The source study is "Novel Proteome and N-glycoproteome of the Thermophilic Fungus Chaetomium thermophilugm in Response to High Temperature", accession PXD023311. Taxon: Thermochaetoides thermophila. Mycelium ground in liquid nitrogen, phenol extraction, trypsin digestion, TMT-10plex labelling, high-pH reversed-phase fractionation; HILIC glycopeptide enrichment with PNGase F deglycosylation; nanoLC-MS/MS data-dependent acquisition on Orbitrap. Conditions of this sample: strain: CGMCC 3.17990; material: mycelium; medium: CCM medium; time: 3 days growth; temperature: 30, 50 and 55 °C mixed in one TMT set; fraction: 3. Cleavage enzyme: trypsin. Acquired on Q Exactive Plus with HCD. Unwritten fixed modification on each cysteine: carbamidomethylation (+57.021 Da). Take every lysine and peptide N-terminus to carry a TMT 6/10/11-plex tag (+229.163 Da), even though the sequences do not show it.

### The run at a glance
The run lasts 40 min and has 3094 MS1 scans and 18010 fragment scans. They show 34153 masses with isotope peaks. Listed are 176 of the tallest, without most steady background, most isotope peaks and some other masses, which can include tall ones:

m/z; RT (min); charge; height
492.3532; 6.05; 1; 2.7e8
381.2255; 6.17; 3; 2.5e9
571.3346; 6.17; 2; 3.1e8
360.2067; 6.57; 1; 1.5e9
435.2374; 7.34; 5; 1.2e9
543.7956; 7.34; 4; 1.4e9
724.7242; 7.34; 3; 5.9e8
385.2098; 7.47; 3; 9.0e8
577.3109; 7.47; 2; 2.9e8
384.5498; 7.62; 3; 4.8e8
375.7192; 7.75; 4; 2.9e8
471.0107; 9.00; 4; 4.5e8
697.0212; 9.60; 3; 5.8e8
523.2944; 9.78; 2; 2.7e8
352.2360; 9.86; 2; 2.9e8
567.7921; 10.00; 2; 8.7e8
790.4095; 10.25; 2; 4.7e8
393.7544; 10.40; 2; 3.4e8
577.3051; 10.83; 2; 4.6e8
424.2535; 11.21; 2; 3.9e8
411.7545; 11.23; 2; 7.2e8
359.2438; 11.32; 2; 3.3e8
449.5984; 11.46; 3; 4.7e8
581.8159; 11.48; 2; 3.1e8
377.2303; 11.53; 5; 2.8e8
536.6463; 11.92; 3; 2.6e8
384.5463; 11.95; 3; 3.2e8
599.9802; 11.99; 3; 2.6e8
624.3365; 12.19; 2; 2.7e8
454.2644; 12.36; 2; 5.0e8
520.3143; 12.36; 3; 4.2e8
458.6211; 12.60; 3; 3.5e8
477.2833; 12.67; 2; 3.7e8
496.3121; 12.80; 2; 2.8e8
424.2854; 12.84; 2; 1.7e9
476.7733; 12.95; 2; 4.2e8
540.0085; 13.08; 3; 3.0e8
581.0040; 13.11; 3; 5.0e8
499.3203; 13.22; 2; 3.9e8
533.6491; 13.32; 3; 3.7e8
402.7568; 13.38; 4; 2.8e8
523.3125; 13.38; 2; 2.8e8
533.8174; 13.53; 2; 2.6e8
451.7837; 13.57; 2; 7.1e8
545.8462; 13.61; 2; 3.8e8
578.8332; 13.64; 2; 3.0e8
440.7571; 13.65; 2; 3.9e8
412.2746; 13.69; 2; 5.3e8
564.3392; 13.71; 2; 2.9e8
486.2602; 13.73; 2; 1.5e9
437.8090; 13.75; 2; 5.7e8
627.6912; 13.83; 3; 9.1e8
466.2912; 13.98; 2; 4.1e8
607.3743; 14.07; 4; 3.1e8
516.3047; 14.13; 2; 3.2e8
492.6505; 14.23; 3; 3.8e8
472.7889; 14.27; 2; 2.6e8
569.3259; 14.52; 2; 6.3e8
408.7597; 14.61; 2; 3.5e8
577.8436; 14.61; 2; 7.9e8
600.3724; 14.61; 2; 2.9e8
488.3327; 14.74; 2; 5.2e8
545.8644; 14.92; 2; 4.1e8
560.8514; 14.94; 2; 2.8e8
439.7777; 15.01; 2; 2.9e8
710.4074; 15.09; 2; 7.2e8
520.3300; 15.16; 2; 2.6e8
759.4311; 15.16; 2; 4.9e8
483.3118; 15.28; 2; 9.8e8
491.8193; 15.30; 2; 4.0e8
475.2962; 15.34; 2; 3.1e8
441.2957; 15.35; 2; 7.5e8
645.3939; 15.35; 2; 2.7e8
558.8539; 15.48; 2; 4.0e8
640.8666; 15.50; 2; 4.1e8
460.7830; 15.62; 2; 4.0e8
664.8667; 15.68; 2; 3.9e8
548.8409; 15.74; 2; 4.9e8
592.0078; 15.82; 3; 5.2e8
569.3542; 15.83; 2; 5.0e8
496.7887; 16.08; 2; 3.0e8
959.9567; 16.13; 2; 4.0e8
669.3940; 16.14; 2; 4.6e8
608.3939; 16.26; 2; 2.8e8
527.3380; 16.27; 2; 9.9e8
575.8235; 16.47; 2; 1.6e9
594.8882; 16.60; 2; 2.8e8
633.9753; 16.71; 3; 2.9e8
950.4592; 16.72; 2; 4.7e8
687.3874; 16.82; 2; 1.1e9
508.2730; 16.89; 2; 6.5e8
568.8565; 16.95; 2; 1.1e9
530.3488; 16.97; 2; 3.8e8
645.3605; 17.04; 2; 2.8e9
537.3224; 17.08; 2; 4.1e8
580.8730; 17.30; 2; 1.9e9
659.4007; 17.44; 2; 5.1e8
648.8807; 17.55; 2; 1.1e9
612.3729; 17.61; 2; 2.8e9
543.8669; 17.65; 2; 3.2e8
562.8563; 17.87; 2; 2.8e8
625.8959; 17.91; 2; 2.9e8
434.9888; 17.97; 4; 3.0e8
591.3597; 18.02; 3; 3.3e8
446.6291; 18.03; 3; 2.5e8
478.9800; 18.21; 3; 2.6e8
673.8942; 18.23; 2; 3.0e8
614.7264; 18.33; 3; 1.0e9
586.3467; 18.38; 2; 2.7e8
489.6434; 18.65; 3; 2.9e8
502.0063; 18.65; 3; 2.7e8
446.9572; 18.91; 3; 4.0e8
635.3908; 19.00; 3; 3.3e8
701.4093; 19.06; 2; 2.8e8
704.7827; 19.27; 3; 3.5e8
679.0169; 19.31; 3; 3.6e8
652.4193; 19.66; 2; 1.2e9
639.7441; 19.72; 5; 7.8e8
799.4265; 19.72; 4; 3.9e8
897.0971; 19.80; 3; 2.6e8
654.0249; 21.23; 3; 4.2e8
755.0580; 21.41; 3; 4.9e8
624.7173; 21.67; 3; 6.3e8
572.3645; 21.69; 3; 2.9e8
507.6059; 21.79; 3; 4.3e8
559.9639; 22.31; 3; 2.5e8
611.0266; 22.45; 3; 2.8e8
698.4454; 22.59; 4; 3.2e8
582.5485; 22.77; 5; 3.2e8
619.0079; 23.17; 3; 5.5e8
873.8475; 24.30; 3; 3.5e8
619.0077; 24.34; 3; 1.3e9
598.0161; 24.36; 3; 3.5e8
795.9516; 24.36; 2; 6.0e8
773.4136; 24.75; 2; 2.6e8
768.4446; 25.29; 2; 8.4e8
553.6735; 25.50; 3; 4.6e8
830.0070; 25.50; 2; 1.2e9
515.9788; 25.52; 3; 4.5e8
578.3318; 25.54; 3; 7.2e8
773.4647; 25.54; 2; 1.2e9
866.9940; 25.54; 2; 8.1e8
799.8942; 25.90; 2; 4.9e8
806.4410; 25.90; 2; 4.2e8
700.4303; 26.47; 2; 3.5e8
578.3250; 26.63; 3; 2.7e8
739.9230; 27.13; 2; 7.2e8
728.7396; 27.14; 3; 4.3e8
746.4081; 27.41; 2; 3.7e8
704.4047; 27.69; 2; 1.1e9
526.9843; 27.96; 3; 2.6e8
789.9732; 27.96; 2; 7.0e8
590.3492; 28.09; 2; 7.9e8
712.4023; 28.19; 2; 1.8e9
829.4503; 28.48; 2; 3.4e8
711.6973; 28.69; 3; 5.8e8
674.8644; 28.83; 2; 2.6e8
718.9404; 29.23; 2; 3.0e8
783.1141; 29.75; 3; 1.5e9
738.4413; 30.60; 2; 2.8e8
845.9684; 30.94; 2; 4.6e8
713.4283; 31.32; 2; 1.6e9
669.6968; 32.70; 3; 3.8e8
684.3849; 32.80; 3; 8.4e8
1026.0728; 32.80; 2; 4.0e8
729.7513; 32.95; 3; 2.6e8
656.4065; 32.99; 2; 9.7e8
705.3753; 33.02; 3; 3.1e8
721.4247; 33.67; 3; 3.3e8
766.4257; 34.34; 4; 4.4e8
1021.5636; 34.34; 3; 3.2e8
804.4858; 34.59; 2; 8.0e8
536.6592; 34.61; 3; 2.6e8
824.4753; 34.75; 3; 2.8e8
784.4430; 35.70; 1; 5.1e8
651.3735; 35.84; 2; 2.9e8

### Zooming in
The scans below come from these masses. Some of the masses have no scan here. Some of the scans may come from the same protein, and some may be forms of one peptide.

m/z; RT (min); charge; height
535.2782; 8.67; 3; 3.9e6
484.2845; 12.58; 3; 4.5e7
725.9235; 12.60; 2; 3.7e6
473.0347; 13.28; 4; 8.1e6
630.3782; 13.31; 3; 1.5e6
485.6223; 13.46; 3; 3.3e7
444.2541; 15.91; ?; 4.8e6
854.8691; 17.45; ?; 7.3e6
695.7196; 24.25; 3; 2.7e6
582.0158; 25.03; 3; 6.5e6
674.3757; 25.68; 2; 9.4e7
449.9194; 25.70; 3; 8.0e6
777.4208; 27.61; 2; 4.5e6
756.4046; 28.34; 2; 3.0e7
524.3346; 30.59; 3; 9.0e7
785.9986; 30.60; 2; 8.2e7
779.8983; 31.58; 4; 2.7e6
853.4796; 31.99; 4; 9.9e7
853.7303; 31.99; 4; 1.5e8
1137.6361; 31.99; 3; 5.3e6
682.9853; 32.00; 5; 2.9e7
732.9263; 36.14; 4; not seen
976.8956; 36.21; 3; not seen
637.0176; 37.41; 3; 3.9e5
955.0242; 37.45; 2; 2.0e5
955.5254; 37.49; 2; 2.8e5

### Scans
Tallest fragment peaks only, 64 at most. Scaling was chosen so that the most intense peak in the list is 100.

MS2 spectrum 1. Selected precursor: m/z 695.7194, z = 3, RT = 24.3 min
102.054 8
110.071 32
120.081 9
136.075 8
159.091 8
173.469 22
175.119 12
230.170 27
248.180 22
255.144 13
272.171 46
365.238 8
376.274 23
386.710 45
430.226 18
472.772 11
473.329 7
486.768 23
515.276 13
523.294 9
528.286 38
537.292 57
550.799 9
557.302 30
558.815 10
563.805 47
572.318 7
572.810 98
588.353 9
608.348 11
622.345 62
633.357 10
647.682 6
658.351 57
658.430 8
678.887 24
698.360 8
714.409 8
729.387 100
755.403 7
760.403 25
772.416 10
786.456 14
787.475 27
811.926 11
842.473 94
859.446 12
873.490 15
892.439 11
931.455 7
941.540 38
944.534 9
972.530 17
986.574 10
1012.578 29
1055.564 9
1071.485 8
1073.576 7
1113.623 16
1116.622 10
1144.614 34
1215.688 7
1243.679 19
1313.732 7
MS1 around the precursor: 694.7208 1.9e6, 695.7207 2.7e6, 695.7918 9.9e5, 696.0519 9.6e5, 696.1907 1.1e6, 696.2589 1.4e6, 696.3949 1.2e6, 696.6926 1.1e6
Fragment assignments: 175.119 y1; 272.171 y2; 557.302 y5; 658.351 y6; 729.387 y7; 842.473 y8; 941.540 y9; 1012.578 y10; 1113.623 y11; 1313.732 y13; 772.416 b5; 386.710 b5^2+; 859.446 b6; 430.226 b6^2+; 972.530 b7; 486.768 b7^2+; 1073.576 b8; 537.292 b8^2+; 1144.614 b9; 572.810 b9^2+; 1243.679 b10; 622.345 b10^2+; 678.887 b11^2+; 714.409 b12^2+; 255.144 y2-NH3; 1055.564 b8-H2O; 528.286 b8-H2O^2+; 563.805 b9-H2O^2+; 944.534 a7; 1116.622 a9; 1215.688 a10; 102.054 immonium E; 230.170 cleaved tag
Matches:
  RAEADSLTAVLATGVEPR | 0.99
Source protein: J domain-containing protein (CTHT_0060520, G0SF21, Chaetomium thermophilum)

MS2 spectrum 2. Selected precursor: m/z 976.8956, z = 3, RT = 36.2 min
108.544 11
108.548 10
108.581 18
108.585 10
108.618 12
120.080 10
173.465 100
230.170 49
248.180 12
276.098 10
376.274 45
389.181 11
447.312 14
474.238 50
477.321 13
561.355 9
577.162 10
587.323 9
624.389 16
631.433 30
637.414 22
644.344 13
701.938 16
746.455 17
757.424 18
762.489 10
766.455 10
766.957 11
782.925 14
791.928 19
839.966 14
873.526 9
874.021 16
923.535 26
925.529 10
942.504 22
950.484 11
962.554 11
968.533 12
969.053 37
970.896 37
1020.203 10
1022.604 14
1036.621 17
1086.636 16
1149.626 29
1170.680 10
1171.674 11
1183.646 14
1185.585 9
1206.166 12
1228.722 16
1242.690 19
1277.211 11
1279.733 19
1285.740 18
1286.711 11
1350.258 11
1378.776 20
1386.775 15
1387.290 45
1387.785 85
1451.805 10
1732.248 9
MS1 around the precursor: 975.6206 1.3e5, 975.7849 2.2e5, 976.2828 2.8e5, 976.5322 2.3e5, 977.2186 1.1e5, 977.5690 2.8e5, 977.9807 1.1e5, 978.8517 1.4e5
Fragment assignments: 376.274 y1; 447.312 y2; 631.433 y4; 746.455 y5; 637.414 y8^2+; 701.938 y9^2+; 766.455 y10^2+; 873.526 y12^2+; 1022.604 y15^2+; 1086.636 y16^2+; 1171.674 y18^2+; 1285.740 y20^2+; 474.238 b2; 587.323 b3; 644.344 b4; 757.424 b5; 942.504 b7; 1183.646 b9; 1149.626 b17^2+; 1206.166 b18^2+; 1277.211 b20^2+; 970.896 parent-H2O^3+; 230.170 cleaved tag; 766.957 y10^2+ 13C; 874.021 y12^2+ 13C
Matches:
  EDLGIQGLQTLEEGLKDLAAK | 0.99
Source protein: NmrA-like domain-containing protein (CTHT_0019960, G0S375, Chaetomium thermophilum)

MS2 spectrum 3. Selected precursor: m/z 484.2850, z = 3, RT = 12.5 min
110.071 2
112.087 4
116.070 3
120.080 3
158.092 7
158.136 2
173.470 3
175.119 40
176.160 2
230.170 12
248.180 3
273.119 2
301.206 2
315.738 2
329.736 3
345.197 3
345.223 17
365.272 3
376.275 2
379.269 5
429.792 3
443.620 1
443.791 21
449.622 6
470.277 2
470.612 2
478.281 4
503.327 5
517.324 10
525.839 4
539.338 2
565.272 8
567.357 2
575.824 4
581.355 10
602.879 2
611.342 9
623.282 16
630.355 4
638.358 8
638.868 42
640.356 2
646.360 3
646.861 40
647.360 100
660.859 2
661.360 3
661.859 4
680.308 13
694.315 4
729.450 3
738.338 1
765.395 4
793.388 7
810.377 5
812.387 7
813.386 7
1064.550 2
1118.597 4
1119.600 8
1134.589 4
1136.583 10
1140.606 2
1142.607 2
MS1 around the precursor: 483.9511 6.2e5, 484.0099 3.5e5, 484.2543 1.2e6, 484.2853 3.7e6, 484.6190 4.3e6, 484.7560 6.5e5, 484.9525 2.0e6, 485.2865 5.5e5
Fragment assignments: 175.119 y1; 565.272 y4; 694.315 y5; 793.388 y6; 575.824 y7^2+; 301.206 b1; 329.736 b2^2+; 379.269 b3^2+; 443.791 b4^2+; 517.324 b5^2+; 581.355 b6^2+; 638.868 b7^2+; 158.092 y1-NH3; 273.119 y2-NH3; 630.355 b7-NH3^2+; 478.281 parent-H2O^3+; 112.087 immonium R-NH3; 120.080 immonium F; 230.170 cleaved tag
Matches:
  AKVEFQDR | 0.99
Source protein: Uncharacterized protein (CTHT_0060070, G0SEX8, Chaetomium thermophilum)

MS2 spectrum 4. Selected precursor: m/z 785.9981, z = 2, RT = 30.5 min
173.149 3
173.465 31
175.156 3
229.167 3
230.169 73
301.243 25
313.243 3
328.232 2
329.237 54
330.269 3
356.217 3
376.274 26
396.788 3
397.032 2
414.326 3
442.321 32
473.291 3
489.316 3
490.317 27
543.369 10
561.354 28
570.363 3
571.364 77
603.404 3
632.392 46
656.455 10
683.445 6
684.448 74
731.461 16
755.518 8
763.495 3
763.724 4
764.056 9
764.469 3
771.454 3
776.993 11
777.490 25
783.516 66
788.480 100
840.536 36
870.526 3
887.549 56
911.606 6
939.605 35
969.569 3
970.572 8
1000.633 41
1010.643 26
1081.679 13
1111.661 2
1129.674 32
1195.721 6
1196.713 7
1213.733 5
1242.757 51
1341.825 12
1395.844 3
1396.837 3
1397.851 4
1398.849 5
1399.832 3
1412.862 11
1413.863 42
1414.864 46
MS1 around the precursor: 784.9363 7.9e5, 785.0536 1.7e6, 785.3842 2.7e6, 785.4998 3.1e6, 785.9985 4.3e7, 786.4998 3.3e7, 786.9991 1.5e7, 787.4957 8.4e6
Fragment assignments: 376.274 y1; 490.317 y2; 561.354 y3; 632.392 y4; 731.461 y5; 788.480 y6; 887.549 y7; 1000.633 y8; 1129.674 y9; 1242.757 y10; 329.237 b1; 442.321 b2; 571.364 b3; 684.448 b4; 783.516 b5; 840.536 b6; 939.605 b7; 1010.643 b8; 1081.679 b9; 1195.721 b10; 473.291 y2-NH3; 771.454 y6-NH3; 870.526 y7-NH3; 1111.661 y9-H2O; 301.243 a1; 414.326 a2; 543.369 a3; 656.455 a4; 755.518 a5; 911.606 a7; 776.993 parent-H2O^2+; 777.490 parent-NH3^2+; 356.217 int(LEL); 230.169 cleaved tag; 1196.713 b10 13C
Matches:
  VLELVGVAANK | 0.99
Source protein: Serine hydroxymethyltransferase (CTHT_0047070, G0S9T2, Chaetomium thermophilum)

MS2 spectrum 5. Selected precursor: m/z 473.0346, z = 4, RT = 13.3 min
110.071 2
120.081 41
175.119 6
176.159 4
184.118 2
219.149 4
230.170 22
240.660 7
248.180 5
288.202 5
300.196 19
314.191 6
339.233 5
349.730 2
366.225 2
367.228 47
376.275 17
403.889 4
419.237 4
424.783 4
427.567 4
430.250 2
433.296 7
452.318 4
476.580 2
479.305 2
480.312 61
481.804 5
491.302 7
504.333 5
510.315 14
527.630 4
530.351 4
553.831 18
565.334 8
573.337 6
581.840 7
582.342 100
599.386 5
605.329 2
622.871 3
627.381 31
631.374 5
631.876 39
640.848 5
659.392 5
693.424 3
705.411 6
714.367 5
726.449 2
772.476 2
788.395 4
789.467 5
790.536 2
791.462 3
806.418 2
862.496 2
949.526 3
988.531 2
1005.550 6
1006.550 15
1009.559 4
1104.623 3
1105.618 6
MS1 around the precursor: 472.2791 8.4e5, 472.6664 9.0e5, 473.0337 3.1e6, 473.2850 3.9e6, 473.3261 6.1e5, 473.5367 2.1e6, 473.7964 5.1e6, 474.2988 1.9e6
Fragment assignments: 376.275 y1; 491.302 y2; 424.783 y3^2+; 481.804 y4^2+; 510.315 y5^2+; 553.831 y6^2+; 582.342 y7^2+; 631.876 y8^2+; 705.411 y9^2+; 367.228 b1; 184.118 b1^2+; 480.312 b2; 240.660 b2^2+; 627.381 b3; 314.191 b3^2+; 726.449 b4; 573.337 y7-H2O^2+; 622.871 y8-H2O^2+; 339.233 a1; 452.318 a2; 599.386 a3; 110.071 immonium H; 120.081 immonium F; 230.170 cleaved tag
Matches:
  HLFVGSGNKDK | 0.99
Source protein: Uncharacterized protein (CTHT_0060070, G0SEX8, Chaetomium thermophilum)

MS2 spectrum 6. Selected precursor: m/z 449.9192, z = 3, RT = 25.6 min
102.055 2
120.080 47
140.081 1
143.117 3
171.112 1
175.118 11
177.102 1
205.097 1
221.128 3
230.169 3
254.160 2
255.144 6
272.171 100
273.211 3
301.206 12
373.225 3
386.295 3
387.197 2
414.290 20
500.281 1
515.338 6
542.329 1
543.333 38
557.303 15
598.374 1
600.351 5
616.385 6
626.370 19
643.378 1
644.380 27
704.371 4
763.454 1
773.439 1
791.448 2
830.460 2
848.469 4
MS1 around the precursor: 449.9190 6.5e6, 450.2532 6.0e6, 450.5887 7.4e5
Fragment assignments: 175.118 y1; 272.171 y2; 387.197 y3; 500.281 y4; 557.303 y5; 704.371 y6; 301.206 b1; 414.290 b2; 543.333 b3; 644.380 b4; 791.448 b5; 848.469 b6; 254.160 y2-H2O; 255.144 y2-NH3; 626.370 b4-H2O; 773.439 b5-H2O; 830.460 b6-H2O; 273.211 a1; 386.295 a2; 515.338 a3; 616.385 a4; 763.454 a5; 143.117 int(GL-CO); 171.112 int(GL); 177.102 int(FG-CO); 205.097 int(FG); 102.055 immonium E; 120.080 immonium F; 230.169 cleaved tag
Matches:
  ALETFGLDPR | 0.99
Source protein: Serine hydroxymethyltransferase (CTHT_0047070, G0S9T2, Chaetomium thermophilum)

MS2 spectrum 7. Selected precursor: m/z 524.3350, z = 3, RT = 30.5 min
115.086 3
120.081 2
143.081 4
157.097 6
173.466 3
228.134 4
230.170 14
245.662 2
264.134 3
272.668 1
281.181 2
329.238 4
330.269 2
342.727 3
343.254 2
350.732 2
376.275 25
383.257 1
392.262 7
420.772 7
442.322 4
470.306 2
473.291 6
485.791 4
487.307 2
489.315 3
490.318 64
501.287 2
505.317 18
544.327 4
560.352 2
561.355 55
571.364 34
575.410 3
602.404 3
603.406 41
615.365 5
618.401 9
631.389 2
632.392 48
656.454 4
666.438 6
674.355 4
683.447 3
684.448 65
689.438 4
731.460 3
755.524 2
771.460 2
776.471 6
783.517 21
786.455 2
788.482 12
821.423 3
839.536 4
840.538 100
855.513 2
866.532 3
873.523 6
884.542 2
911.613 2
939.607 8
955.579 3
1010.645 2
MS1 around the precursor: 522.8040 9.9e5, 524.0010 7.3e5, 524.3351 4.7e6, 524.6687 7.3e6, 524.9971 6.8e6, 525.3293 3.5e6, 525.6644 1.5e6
Same neutral mass as scan 4, at another charge and at about the same time. Shared peaks include that scan's b7, b8, y1, y2, y3, y4, y5 and y6.
Fragment assignments: 376.275 y1; 490.318 y2; 245.662 y2^2+; 561.355 y3; 281.181 y3^2+; 632.392 y4; 731.460 y5; 788.482 y6; 329.238 b1; 442.322 b2; 571.364 b3; 684.448 b4; 783.517 b5; 840.538 b6; 939.607 b7; 1010.645 b8; 473.291 y2-NH3; 544.327 y3-NH3; 272.668 y3-NH3^2+; 615.365 y4-NH3; 771.460 y6-NH3; 666.438 b4-H2O; 656.454 a4; 755.524 a5; 911.613 a7; 115.086 int(AA-CO); 143.081 int(AA); 157.097 int(VG); 228.134 int(GVA); 230.170 cleaved tag
Matches:
  VLELVGVAANK | 0.99
Source protein: Serine hydroxymethyltransferase (CTHT_0047070, G0S9T2, Chaetomium thermophilum)
Probable co-eluting peptide: IFLPPSALEK, 3+, precursor 525.00. Ions: 505.317 y2; 603.406 b3; 618.401 y3; 689.438 y4; 776.471 y5; 873.523 y6; 884.542 b6; 955.579 b7

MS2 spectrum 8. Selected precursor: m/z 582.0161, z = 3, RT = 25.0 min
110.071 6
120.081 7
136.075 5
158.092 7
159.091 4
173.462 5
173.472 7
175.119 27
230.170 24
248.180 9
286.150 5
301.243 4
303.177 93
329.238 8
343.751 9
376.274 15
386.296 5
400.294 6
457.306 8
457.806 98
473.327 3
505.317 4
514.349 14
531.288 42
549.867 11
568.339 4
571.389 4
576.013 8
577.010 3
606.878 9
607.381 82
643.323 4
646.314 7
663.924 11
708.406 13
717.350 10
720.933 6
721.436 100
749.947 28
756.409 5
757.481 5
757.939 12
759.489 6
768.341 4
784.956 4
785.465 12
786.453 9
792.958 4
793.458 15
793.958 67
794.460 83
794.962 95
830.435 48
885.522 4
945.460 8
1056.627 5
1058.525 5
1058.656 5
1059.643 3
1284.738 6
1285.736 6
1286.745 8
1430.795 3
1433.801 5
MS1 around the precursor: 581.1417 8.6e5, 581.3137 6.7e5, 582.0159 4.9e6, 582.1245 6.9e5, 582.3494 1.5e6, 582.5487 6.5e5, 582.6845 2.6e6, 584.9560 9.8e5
Fragment assignments: 175.119 y1; 303.177 y3; 531.288 y5; 646.314 y6; 717.350 y7; 830.435 y8; 945.460 y9; 708.406 y11^2+; 329.238 b1; 343.751 b2^2+; 400.294 b3^2+; 457.806 b4^2+; 514.349 b5^2+; 549.867 b6^2+; 607.381 b7^2+; 663.924 b8^2+; 721.436 b9^2+; 749.947 b10^2+; 785.465 b11^2+; 158.092 y1-NH3; 286.150 y3-NH3; 301.243 a1; 576.013 parent-H2O^3+; 230.170 cleaved tag
Matches:
  VKLDLADLDGAR | 0.99
Source protein: 26S proteasome regulatory subunit rpn9-like protein (CTHT_0048730, G0SB34, Chaetomium thermophilum)

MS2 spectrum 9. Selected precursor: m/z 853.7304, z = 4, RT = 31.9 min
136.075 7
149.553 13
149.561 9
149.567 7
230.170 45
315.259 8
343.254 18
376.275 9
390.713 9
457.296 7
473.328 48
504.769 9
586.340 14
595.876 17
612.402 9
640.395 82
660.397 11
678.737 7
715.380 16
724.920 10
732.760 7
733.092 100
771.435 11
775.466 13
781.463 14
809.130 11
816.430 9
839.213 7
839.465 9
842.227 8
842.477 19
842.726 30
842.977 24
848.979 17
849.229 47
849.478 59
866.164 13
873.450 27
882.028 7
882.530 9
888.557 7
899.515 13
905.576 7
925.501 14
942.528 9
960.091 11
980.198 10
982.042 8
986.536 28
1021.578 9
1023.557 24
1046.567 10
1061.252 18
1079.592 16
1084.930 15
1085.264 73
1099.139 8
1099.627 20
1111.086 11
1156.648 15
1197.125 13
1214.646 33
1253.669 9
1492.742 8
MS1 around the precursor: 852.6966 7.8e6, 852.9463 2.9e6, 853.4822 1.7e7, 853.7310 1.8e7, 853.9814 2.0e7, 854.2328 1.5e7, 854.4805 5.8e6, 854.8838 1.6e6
Fragment assignments: 376.275 y1; 473.328 y2; 905.576 y5; 595.876 y8^2+; 660.397 y9^2+; 724.920 y10^2+; 781.463 y11^2+; 960.091 y12^2+; 640.395 y12^3+; 678.737 y13^3+; 1099.139 y14^2+; 733.092 y14^3+; 1156.648 y15^2+; 771.435 y15^3+; 809.130 y16^3+; 899.515 y19^3+; 942.528 y20^3+; 1023.557 y22^3+; 343.254 b1; 457.296 b2; 586.340 b3; 715.380 b4; 816.430 b5; 873.450 b6; 986.536 b7; 1099.627 b8; 1214.646 b9; 1492.742 b11; 925.501 b12^2+; 982.042 b13^2+; 1046.567 b14^2+; 1111.086 b15^2+; 1197.125 b17^2+; 1253.669 b18^2+; 980.198 b21^3+; 612.402 y3-NH3; 775.466 y4-NH3; 888.557 y5-NH3; 315.259 a1; 848.979 parent-H2O^4+; 849.229 parent-NH3^4+; 136.075 immonium Y; 230.170 cleaved tag; 849.478 parent-NH3^4+ 13C
Matches:
  LNEETGLIDYDKLEETALLYRPK with an M+1 precursor | 0.99
Source protein: Serine hydroxymethyltransferase (CTHT_0047070, G0S9T2, Chaetomium thermophilum)

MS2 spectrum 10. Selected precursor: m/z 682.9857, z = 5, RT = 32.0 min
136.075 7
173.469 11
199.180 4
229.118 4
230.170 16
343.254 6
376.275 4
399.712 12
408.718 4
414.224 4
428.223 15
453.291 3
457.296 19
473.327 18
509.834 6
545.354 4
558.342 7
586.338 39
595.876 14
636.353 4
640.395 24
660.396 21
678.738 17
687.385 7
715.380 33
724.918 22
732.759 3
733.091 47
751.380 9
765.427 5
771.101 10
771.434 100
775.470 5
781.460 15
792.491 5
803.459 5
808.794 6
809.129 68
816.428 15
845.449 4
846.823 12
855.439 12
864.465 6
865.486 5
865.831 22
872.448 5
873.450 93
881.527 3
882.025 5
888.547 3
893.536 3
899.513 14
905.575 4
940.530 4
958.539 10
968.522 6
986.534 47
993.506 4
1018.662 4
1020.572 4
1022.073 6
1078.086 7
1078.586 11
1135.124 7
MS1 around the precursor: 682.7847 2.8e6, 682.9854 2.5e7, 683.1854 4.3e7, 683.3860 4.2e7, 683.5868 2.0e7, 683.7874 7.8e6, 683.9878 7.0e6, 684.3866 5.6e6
Fragment assignments: 376.275 y1; 473.327 y2; 792.491 y4; 905.575 y5; 453.291 y5^2+; 1018.662 y6; 509.834 y6^2+; 545.354 y7^2+; 595.876 y8^2+; 660.396 y9^2+; 724.918 y10^2+; 781.460 y11^2+; 640.395 y12^3+; 678.738 y13^3+; 733.091 y14^3+; 771.434 y15^3+; 809.129 y16^3+; 846.823 y17^3+; 865.831 y18^3+; 899.513 y19^3+; 343.254 b1; 457.296 b2; 586.338 b3; 715.380 b4; 816.428 b5; 873.450 b6; 986.534 b7; 775.470 y4-NH3; 888.547 y5-NH3; 855.439 b6-H2O; 968.522 b7-H2O; 558.342 a3; 687.385 a4; 958.539 a7; 229.118 int(ID); 636.353 int(YDK); 751.380 int(DYDK); 136.075 immonium Y; 230.170 cleaved tag
Matches:
  LNEETGLIDYDKLEETALLYRPK | 0.99
Source protein: Serine hydroxymethyltransferase (CTHT_0047070, G0S9T2, Chaetomium thermophilum)

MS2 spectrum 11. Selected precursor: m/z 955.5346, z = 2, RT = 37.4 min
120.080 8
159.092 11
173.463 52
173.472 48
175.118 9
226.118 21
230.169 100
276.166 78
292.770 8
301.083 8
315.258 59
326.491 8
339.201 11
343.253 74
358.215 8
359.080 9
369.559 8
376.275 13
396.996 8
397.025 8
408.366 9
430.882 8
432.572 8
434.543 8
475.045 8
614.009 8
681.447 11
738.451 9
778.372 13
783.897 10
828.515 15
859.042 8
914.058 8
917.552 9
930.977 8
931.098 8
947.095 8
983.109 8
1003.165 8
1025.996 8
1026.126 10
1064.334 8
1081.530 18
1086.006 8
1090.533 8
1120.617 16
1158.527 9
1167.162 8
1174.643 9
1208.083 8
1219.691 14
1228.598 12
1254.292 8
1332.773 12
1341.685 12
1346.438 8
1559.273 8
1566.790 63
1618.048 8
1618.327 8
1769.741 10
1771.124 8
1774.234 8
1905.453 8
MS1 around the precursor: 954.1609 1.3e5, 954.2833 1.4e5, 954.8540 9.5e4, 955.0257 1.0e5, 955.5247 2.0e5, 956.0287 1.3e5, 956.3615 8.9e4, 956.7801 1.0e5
Fragment assignments: 175.118 y1; 276.166 y2; 1081.530 y8; 1228.598 y9; 1341.685 y10; 1566.790 y12; 783.897 y12^2+; 343.253 b1; 681.447 b4; 828.515 b5; 1120.617 b7; 1219.691 b8; 1332.773 b9; 315.258 a1; 226.118 int(PQ); 339.201 int(PQL); 778.372 int(PQLFYE); 120.080 immonium F; 159.092 immonium W; 230.169 cleaved tag
Matches:
  LPQLFYEVIWDTR with an M+1 precursor | 0.90
Source protein: CBM1 domain-containing protein (CTHT_0021880, G0S3N4, Chaetomium thermophilum)

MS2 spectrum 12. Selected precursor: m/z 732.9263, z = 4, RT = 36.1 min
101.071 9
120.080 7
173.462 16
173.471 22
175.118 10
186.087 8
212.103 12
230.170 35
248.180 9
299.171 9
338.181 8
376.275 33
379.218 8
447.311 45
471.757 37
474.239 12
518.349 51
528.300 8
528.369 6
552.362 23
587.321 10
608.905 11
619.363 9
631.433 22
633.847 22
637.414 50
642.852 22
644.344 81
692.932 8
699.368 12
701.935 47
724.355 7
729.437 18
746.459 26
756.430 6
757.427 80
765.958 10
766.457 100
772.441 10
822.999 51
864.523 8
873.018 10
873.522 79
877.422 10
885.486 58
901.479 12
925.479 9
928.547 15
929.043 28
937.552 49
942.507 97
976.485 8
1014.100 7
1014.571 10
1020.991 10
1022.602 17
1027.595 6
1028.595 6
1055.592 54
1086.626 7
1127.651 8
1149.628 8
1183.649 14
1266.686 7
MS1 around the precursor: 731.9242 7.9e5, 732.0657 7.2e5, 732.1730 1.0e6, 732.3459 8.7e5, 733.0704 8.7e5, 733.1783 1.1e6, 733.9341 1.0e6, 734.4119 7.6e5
The same neutral mass as scan 2, at another charge and at about the same time. The peaks in common include scan 2's y4, y5, y8^2+, y9^2+, y10^2+, y12^2+, y15^2+ and y16^2+.
Fragment assignments: 376.275 y1; 447.311 y2; 518.349 y3; 631.433 y4; 746.459 y5; 552.362 y6^2+; 608.905 y7^2+; 637.414 y8^2+; 701.935 y9^2+; 766.457 y10^2+; 822.999 y11^2+; 873.522 y12^2+; 937.552 y13^2+; 1022.602 y15^2+; 1086.626 y16^2+; 474.239 b2; 587.321 b3; 644.344 b4; 757.427 b5; 885.486 b6; 942.507 b7; 1055.592 b8; 1183.649 b9; 1149.628 b17^2+; 729.437 y5-NH3; 692.932 y9-H2O^2+; 864.523 y12-H2O^2+; 928.547 y13-H2O^2+; 929.043 y13-NH3^2+; 1014.100 y15-NH3^2+; 925.479 b7-NH3; 1266.686 b10-H2O; 1027.595 a8; 186.087 int(QG); 299.171 int(GIQ); 528.369 int(GLK); 101.071 immonium Q; 230.170 cleaved tag; 1028.595 a8 13C
Matches:
  EDLGIQGLQTLEEGLKDLAAK | 0.99
Source protein: NmrA-like domain-containing protein (CTHT_0019960, G0S375, Chaetomium thermophilum)

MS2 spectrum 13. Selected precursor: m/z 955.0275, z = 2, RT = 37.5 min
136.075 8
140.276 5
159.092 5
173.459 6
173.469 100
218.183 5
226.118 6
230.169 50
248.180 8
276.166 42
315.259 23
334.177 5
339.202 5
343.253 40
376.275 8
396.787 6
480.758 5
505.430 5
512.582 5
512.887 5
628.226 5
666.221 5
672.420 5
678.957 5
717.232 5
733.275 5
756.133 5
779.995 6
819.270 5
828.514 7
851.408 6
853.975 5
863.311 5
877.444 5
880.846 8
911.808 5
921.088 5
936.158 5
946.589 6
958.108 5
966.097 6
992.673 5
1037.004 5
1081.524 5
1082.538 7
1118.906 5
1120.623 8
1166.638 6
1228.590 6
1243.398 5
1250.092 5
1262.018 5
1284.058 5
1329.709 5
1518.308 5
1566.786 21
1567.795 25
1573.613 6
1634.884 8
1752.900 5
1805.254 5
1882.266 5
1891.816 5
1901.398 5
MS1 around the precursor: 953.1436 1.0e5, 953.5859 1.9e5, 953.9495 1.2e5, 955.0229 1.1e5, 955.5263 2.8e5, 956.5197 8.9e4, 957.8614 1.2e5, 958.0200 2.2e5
Fragment assignments: 276.166 y2; 1081.524 y8; 1228.590 y9; 1566.786 y12; 343.253 b1; 828.514 b5; 1120.623 b7; 315.259 a1; 339.202 int(PQL); 136.075 immonium Y; 159.092 immonium W; 230.169 cleaved tag; 1567.795 y12 13C
Matches:
  LPQLFYEVIWDTR | 0.90
Source protein: CBM1 domain-containing protein (CTHT_0021880, G0S3N4, Chaetomium thermophilum)

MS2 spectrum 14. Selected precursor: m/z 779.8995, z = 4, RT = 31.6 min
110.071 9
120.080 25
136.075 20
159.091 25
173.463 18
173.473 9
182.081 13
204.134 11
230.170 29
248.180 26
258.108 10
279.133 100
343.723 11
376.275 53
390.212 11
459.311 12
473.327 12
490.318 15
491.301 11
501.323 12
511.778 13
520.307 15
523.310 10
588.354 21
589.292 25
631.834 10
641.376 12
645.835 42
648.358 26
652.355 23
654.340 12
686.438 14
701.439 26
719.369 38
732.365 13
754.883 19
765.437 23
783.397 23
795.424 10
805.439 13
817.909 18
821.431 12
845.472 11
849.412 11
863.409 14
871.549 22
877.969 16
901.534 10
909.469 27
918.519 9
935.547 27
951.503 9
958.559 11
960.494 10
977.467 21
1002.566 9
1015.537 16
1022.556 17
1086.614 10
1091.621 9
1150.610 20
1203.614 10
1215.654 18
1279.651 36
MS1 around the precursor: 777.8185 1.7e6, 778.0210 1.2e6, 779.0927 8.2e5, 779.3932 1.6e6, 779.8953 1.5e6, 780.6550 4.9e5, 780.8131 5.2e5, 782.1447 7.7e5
Fragment assignments: -
Matches: no reliable match

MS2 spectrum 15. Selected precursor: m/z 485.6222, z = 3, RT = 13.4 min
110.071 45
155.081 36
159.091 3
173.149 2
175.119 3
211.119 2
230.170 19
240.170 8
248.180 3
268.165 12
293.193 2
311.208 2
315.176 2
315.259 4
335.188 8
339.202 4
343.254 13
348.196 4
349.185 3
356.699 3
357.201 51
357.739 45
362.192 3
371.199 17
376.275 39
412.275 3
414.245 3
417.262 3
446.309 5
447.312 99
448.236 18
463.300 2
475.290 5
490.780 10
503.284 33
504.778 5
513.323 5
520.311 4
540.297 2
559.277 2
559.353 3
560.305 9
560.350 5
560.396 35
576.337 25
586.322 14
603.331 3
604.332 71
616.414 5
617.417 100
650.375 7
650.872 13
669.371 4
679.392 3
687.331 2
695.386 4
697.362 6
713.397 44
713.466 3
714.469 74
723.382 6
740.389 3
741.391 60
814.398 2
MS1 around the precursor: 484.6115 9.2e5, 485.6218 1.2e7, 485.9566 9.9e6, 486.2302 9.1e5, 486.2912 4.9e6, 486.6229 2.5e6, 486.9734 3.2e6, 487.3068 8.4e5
Fragment assignments: 376.275 y1; 447.312 y2; 560.396 y3; 617.417 y4; 714.469 y5; 357.739 y5^2+; 343.254 b1; 503.284 b2; 604.332 b3; 741.391 b4; 371.199 b4^2+; 448.236 b6^2+; 504.778 b7^2+; 540.297 b8^2+; 586.322 b3-H2O; 723.382 b4-H2O; 362.192 b4-H2O^2+; 315.259 a1; 475.290 a2; 576.337 a3; 713.397 a4; 155.081 int(PG); 268.165 int(PGI); 339.202 int(PGIA); 110.071 immonium H; 230.170 cleaved tag
Matches:
  LCTHPGIAK | 0.99
Source protein: aldehyde dehydrogenase (NAD(+)) (CTHT_0001500, G0RZ29, Chaetomium thermophilum)

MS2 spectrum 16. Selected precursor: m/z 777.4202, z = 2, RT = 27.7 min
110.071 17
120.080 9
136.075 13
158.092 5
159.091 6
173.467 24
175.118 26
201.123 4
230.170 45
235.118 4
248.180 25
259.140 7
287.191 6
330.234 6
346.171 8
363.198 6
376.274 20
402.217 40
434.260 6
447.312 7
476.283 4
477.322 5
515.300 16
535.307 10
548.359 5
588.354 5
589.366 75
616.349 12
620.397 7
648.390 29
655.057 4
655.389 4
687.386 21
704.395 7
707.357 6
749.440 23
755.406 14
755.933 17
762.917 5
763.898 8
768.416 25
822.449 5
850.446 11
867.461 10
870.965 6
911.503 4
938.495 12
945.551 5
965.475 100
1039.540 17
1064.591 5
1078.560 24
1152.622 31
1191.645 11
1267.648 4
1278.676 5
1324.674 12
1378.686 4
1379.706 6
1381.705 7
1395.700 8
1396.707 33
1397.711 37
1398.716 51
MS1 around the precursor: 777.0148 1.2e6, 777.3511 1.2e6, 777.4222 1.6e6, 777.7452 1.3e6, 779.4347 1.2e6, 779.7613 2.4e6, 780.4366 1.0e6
Fragment assignments: 175.118 y1; 363.198 y3; 476.283 y4; 589.366 y5; 704.395 y6; 867.461 y7; 938.495 y8; 1039.540 y9; 1152.622 y10; 1267.648 y11; 287.191 b1; 402.217 b2; 515.300 b3; 616.349 b4; 687.386 b5; 850.446 b6; 965.475 b7; 1078.560 b8; 1191.645 b9; 1278.676 b10; 158.092 y1-NH3; 259.140 y2-NH3; 346.171 y3-NH3; 588.354 a4; 822.449 a6; 768.416 parent-H2O^2+; 201.123 int(LS); 136.075 immonium Y; 230.170 cleaved tag
Matches:
  GDLTAYDILSTR | 0.99
Source protein: 26S proteasome regulatory subunit rpn9-like protein (CTHT_0048730, G0SB34, Chaetomium thermophilum)

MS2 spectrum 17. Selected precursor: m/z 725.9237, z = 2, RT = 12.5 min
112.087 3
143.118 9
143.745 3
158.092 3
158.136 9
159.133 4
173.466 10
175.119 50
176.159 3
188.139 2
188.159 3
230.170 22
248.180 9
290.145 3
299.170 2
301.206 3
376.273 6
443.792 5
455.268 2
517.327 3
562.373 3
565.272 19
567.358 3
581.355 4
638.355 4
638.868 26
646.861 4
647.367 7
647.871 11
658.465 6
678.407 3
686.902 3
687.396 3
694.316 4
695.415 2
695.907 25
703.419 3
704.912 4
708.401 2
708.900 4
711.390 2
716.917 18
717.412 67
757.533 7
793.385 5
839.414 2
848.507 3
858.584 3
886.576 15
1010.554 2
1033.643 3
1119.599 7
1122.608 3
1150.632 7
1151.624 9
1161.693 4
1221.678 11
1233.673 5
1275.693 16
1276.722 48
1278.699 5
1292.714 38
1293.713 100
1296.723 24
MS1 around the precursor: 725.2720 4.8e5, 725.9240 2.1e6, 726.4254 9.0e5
Same neutral mass as scan 3, at another charge and at about the same time. Recurring here: scan 3's b4^2+, b5^2+, b6^2+, b7^2+, y1, y4, y5 and y6.
Fragment assignments: 175.119 y1; 290.145 y2; 565.272 y4; 694.316 y5; 793.385 y6; 1150.632 y7; 301.206 b1; 658.465 b2; 757.533 b3; 886.576 b4; 443.792 b4^2+; 1033.643 b5; 517.327 b5^2+; 1161.693 b6; 581.355 b6^2+; 1276.722 b7; 638.868 b7^2+; 158.092 y1-NH3; 858.584 a4; 716.917 parent-H2O^2+; 717.412 parent-NH3^2+; 112.087 immonium R-NH3; 230.170 cleaved tag
Matches:
  AKVEFQDR | 0.99
Source protein: Uncharacterized protein (CTHT_0060070, G0SEX8, Chaetomium thermophilum)

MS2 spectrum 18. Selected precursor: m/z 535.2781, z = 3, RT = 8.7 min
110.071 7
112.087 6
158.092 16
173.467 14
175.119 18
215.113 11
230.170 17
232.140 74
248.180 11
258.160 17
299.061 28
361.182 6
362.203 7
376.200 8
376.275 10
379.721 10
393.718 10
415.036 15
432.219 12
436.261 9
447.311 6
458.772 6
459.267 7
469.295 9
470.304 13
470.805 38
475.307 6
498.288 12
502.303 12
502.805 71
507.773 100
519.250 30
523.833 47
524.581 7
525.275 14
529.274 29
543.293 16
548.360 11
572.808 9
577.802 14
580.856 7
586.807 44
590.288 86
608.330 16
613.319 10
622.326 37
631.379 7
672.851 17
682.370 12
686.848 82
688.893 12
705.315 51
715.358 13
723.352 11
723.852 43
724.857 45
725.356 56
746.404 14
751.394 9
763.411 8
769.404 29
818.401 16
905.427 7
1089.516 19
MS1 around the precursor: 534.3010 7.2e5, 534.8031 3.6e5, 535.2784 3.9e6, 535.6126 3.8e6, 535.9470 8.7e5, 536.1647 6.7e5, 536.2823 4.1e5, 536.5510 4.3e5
Fragment assignments: 175.119 y1; 232.140 y2; 361.182 y3; 432.219 y4; 519.250 y5; 590.288 y6; 705.315 y7; 818.401 y8; 905.427 y9; 1089.516 y11; 258.160 b2^2+; 393.718 b5^2+; 507.773 b7^2+; 543.293 b8^2+; 586.807 b9^2+; 622.326 b10^2+; 686.848 b11^2+; 715.358 b12^2+; 158.092 y1-NH3; 215.113 y2-NH3; 498.288 b2-NH3; 682.370 b4-NH3; 769.404 b5-NH3; 577.802 b9-H2O^2+; 613.319 b10-H2O^2+; 529.274 parent-H2O^3+; 112.087 immonium R-NH3; 230.170 cleaved tag
Matches:
  ERPSSLDASAEGR | 0.99
Source protein: Uncharacterized protein (CTHT_0073650, G0SHW9, Chaetomium thermophilum)

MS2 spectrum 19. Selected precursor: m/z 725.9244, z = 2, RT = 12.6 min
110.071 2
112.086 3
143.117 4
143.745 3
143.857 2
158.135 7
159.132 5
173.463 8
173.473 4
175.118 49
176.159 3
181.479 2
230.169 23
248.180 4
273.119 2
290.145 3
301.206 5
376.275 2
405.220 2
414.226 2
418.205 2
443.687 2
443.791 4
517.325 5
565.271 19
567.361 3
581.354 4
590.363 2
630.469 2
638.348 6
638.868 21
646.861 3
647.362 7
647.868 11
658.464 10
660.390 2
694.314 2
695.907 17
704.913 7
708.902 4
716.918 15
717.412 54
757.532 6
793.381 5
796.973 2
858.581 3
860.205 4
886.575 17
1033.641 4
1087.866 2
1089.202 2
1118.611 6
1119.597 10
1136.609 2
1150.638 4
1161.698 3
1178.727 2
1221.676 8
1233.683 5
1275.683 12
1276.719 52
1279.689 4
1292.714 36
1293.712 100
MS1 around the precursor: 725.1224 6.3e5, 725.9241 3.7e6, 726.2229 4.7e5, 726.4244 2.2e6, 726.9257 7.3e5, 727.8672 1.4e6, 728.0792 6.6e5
The same neutral mass as scan 3, at another charge and at about the same time. The peaks in common include that scan's b4^2+, b5^2+, b6^2+, b7^2+, y1, y4, y5 and y6.
Fragment assignments: 175.118 y1; 290.145 y2; 418.205 y3; 565.271 y4; 694.314 y5; 793.381 y6; 1150.638 y7; 301.206 b1; 658.464 b2; 757.532 b3; 886.575 b4; 443.791 b4^2+; 1033.641 b5; 517.325 b5^2+; 1161.698 b6; 581.354 b6^2+; 1276.719 b7; 638.868 b7^2+; 273.119 y2-NH3; 630.469 a2; 858.581 a4; 716.918 parent-H2O^2+; 717.412 parent-NH3^2+; 112.086 immonium R-NH3; 230.169 cleaved tag
Matches:
  AKVEFQDR | 0.99
Source protein: Uncharacterized protein (CTHT_0060070, G0SEX8, Chaetomium thermophilum)

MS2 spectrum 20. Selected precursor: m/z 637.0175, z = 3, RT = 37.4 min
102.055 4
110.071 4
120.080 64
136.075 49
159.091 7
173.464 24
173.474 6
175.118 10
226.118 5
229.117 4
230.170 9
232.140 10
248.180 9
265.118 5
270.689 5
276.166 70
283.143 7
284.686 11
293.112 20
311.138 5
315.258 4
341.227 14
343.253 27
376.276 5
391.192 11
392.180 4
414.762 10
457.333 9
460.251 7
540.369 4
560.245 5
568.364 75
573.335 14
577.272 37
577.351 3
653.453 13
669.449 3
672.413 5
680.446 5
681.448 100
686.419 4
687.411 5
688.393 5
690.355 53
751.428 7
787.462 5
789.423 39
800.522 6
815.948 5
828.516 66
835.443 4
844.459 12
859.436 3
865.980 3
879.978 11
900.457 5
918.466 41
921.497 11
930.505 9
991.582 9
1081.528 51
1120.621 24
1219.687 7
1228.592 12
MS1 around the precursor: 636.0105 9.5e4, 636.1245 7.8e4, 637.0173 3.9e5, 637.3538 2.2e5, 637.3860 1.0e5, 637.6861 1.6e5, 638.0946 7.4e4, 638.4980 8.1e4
Same neutral mass as scan 13, in a different charge state and at about the same time. The peaks in common include scan 13's b1, b5, b7, y2, y8 and y9.
Fragment assignments: 175.118 y1; 276.166 y2; 391.192 y3; 577.272 y4; 690.355 y5; 789.423 y6; 918.466 y7; 1081.528 y8; 1228.592 y9; 343.253 b1; 568.364 b3; 681.448 b4; 828.516 b5; 991.582 b6; 1120.621 b7; 1219.687 b8; 560.245 y4-NH3; 900.457 y7-H2O; 315.258 a1; 540.369 a3; 653.453 a4; 800.522 a5; 226.118 int(PQ); 229.117 int(EV); 265.118 int(YE-CO); 283.143 int(FY-CO); 293.112 int(YE); 311.138 int(FY); 392.180 int(YEV); 102.055 immonium E; 120.080 immonium F; 136.075 immonium Y; 159.091 immonium W; 230.170 cleaved tag
Matches:
  LPQLFYEVIWDTR | 0.99
Source protein: CBM1 domain-containing protein (CTHT_0021880, G0S3N4, Chaetomium thermophilum)

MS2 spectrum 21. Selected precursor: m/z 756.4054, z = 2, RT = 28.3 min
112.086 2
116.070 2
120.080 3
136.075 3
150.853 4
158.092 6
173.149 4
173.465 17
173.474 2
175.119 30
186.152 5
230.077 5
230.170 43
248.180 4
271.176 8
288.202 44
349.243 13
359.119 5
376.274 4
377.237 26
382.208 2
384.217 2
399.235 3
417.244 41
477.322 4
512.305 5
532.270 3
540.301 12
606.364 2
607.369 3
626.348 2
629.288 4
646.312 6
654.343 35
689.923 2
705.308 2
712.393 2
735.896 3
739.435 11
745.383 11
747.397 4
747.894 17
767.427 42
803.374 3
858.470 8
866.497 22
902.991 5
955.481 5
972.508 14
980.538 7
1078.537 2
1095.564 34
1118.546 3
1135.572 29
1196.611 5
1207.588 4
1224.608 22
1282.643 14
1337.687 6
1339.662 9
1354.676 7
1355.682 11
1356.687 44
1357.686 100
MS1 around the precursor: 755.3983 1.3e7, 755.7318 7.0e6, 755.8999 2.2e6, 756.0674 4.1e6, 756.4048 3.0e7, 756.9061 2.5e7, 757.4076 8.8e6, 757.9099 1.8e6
Fragment assignments: 175.119 y1; 288.202 y2; 417.244 y3; 532.270 y4; 646.312 y5; 745.383 y6; 858.470 y7; 972.508 y8; 1135.572 y9; 377.237 b1; 540.301 b2; 654.343 b3; 767.427 b4; 866.497 b5; 980.538 b6; 1095.564 b7; 1224.608 b8; 1337.687 b9; 158.092 y1-NH3; 271.176 y2-NH3; 399.235 y3-H2O; 629.288 y5-NH3; 955.481 y8-NH3; 1118.546 y9-NH3; 1078.537 b7-NH3; 1207.588 b8-NH3; 349.243 a1; 512.305 a2; 626.348 a3; 739.435 a4; 1196.611 a8; 747.397 parent-H2O^2+; 747.894 parent-NH3^2+; 230.077 int(ND); 359.119 int(NDE); 112.086 immonium R-NH3; 120.080 immonium F; 136.075 immonium Y; 230.170 cleaved tag
Matches:
  FYNIVNDELR | 0.99
Source protein: aldehyde dehydrogenase (NAD(+)) (CTHT_0001500, G0RZ29, Chaetomium thermophilum)

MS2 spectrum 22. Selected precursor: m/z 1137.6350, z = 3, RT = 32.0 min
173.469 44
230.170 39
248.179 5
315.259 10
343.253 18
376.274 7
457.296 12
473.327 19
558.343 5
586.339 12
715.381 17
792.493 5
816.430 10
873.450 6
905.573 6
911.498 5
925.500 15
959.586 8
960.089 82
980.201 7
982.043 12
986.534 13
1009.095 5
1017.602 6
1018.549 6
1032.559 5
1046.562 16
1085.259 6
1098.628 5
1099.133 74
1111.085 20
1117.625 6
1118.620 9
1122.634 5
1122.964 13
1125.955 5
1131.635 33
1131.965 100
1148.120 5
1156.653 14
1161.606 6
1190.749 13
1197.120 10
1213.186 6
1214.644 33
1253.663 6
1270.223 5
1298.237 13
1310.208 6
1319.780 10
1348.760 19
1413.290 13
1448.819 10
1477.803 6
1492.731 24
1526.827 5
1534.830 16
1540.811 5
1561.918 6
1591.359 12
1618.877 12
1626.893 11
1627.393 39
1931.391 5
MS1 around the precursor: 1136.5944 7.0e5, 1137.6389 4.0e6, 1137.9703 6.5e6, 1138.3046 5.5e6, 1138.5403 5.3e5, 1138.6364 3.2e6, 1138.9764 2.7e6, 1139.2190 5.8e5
Same neutral mass as scan 10, at another charge and at about the same time. Shared peaks include scan 10's b4, b5, b6, b7, y1, y2, y4 and y5.
Fragment assignments: 376.274 y1; 473.327 y2; 792.493 y4; 905.573 y5; 1190.749 y8; 1319.780 y9; 1448.819 y10; 1561.918 y11; 960.089 y12^2+; 1017.602 y13^2+; 1099.133 y14^2+; 1156.653 y15^2+; 1213.186 y16^2+; 1298.237 y18^2+; 1348.760 y19^2+; 1413.290 y20^2+; 1477.803 y21^2+; 1534.830 y22^2+; 343.253 b1; 457.296 b2; 586.339 b3; 715.381 b4; 816.430 b5; 873.450 b6; 986.534 b7; 1214.644 b9; 1492.731 b11; 925.500 b12^2+; 982.043 b13^2+; 1046.562 b14^2+; 1111.085 b15^2+; 1161.606 b16^2+; 1197.120 b17^2+; 1253.663 b18^2+; 1310.208 b19^2+; 1009.095 y13-NH3^2+; 1148.120 y15-NH3^2+; 315.259 a1; 558.343 a3; 1131.635 parent-H2O^3+; 1131.965 parent-NH3^3+; 230.170 cleaved tag
Matches:
  LNEETGLIDYDKLEETALLYRPK | 0.99
Source protein: Serine hydroxymethyltransferase (CTHT_0047070, G0S9T2, Chaetomium thermophilum)

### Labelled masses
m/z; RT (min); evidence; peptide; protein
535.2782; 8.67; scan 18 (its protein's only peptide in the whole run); ERPSSLDASAEGR; Uncharacterized protein (G0SHW9) (rests on one peptide)
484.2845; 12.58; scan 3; AKVEFQDR; Uncharacterized protein (G0SEX8)
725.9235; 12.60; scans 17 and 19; AKVEFQDR; Uncharacterized protein (G0SEX8)
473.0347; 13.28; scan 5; HLFVGSGNKDK; Uncharacterized protein (G0SEX8)
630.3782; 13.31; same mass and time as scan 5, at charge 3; HLFVGSGNKDK; Uncharacterized protein (G0SEX8)
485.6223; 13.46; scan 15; LCTHPGIAK; aldehyde dehydrogenase (NAD(+)) (G0RZ29)
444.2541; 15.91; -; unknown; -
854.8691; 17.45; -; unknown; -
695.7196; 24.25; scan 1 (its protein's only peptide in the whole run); RAEADSLTAVLATGVEPR; J domain-containing protein (G0SF21) (rests on one peptide)
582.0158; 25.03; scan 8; VKLDLADLDGAR; 26S proteasome regulatory subunit rpn9-like protein (G0SB34)
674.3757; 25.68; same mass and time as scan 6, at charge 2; ALETFGLDPR; Serine hydroxymethyltransferase (G0S9T2)
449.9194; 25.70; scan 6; ALETFGLDPR; Serine hydroxymethyltransferase (G0S9T2)
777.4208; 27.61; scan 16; GDLTAYDILSTR; 26S proteasome regulatory subunit rpn9-like protein (G0SB34)
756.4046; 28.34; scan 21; FYNIVNDELR; aldehyde dehydrogenase (NAD(+)) (G0RZ29)
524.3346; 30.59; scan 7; VLELVGVAANK; Serine hydroxymethyltransferase (G0S9T2)
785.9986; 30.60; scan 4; VLELVGVAANK; Serine hydroxymethyltransferase (G0S9T2)
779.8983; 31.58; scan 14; unknown; -
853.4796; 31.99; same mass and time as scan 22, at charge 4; LNEETGLIDYDKLEETALLYRPK; Serine hydroxymethyltransferase (G0S9T2)
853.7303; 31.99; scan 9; LNEETGLIDYDKLEETALLYRPK with an M+1 precursor; Serine hydroxymethyltransferase (G0S9T2)
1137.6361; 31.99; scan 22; LNEETGLIDYDKLEETALLYRPK; Serine hydroxymethyltransferase (G0S9T2)
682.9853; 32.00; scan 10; LNEETGLIDYDKLEETALLYRPK; Serine hydroxymethyltransferase (G0S9T2)
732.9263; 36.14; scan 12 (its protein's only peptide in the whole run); EDLGIQGLQTLEEGLKDLAAK; NmrA-like domain-containing protein (G0S375) (rests on one peptide)
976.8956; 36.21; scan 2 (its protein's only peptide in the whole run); EDLGIQGLQTLEEGLKDLAAK; NmrA-like domain-containing protein (G0S375) (rests on one peptide)
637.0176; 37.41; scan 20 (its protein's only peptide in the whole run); LPQLFYEVIWDTR; CBM1 domain-containing protein (G0S3N4) (rests on one peptide)
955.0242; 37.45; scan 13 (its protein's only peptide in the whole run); LPQLFYEVIWDTR; CBM1 domain-containing protein (G0S3N4) (rests on one peptide)
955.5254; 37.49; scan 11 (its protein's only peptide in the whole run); LPQLFYEVIWDTR with an M+1 precursor; CBM1 domain-containing protein (G0S3N4) (rests on one peptide)

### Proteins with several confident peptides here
- Scans 3, 5, 17 and 19: 2 peptides of Uncharacterized protein (CTHT_0060070, G0SEX8, Chaetomium thermophilum). These scans cover residues 208-218 and 258-265 of its 339 residues.
- Scans 4, 6, 7, 9, 10 and 22: 3 peptides of Serine hydroxymethyltransferase (CTHT_0047070, G0S9T2, Chaetomium thermophilum). These scans cover residues 132-141, 206-228 and 414-424 of its 532 residues.
- Scans 8 and 16: 2 peptides of 26S proteasome regulatory subunit rpn9-like protein (CTHT_0048730, G0SB34, Chaetomium thermophilum). These scans cover residues 122-133 and 246-257 of its 380 residues.
- Scans 15 and 21: 2 peptides of aldehyde dehydrogenase (NAD(+)) (CTHT_0001500, G0RZ29, Chaetomium thermophilum). These scans cover residues 5-14 and 207-215 of its 474 residues.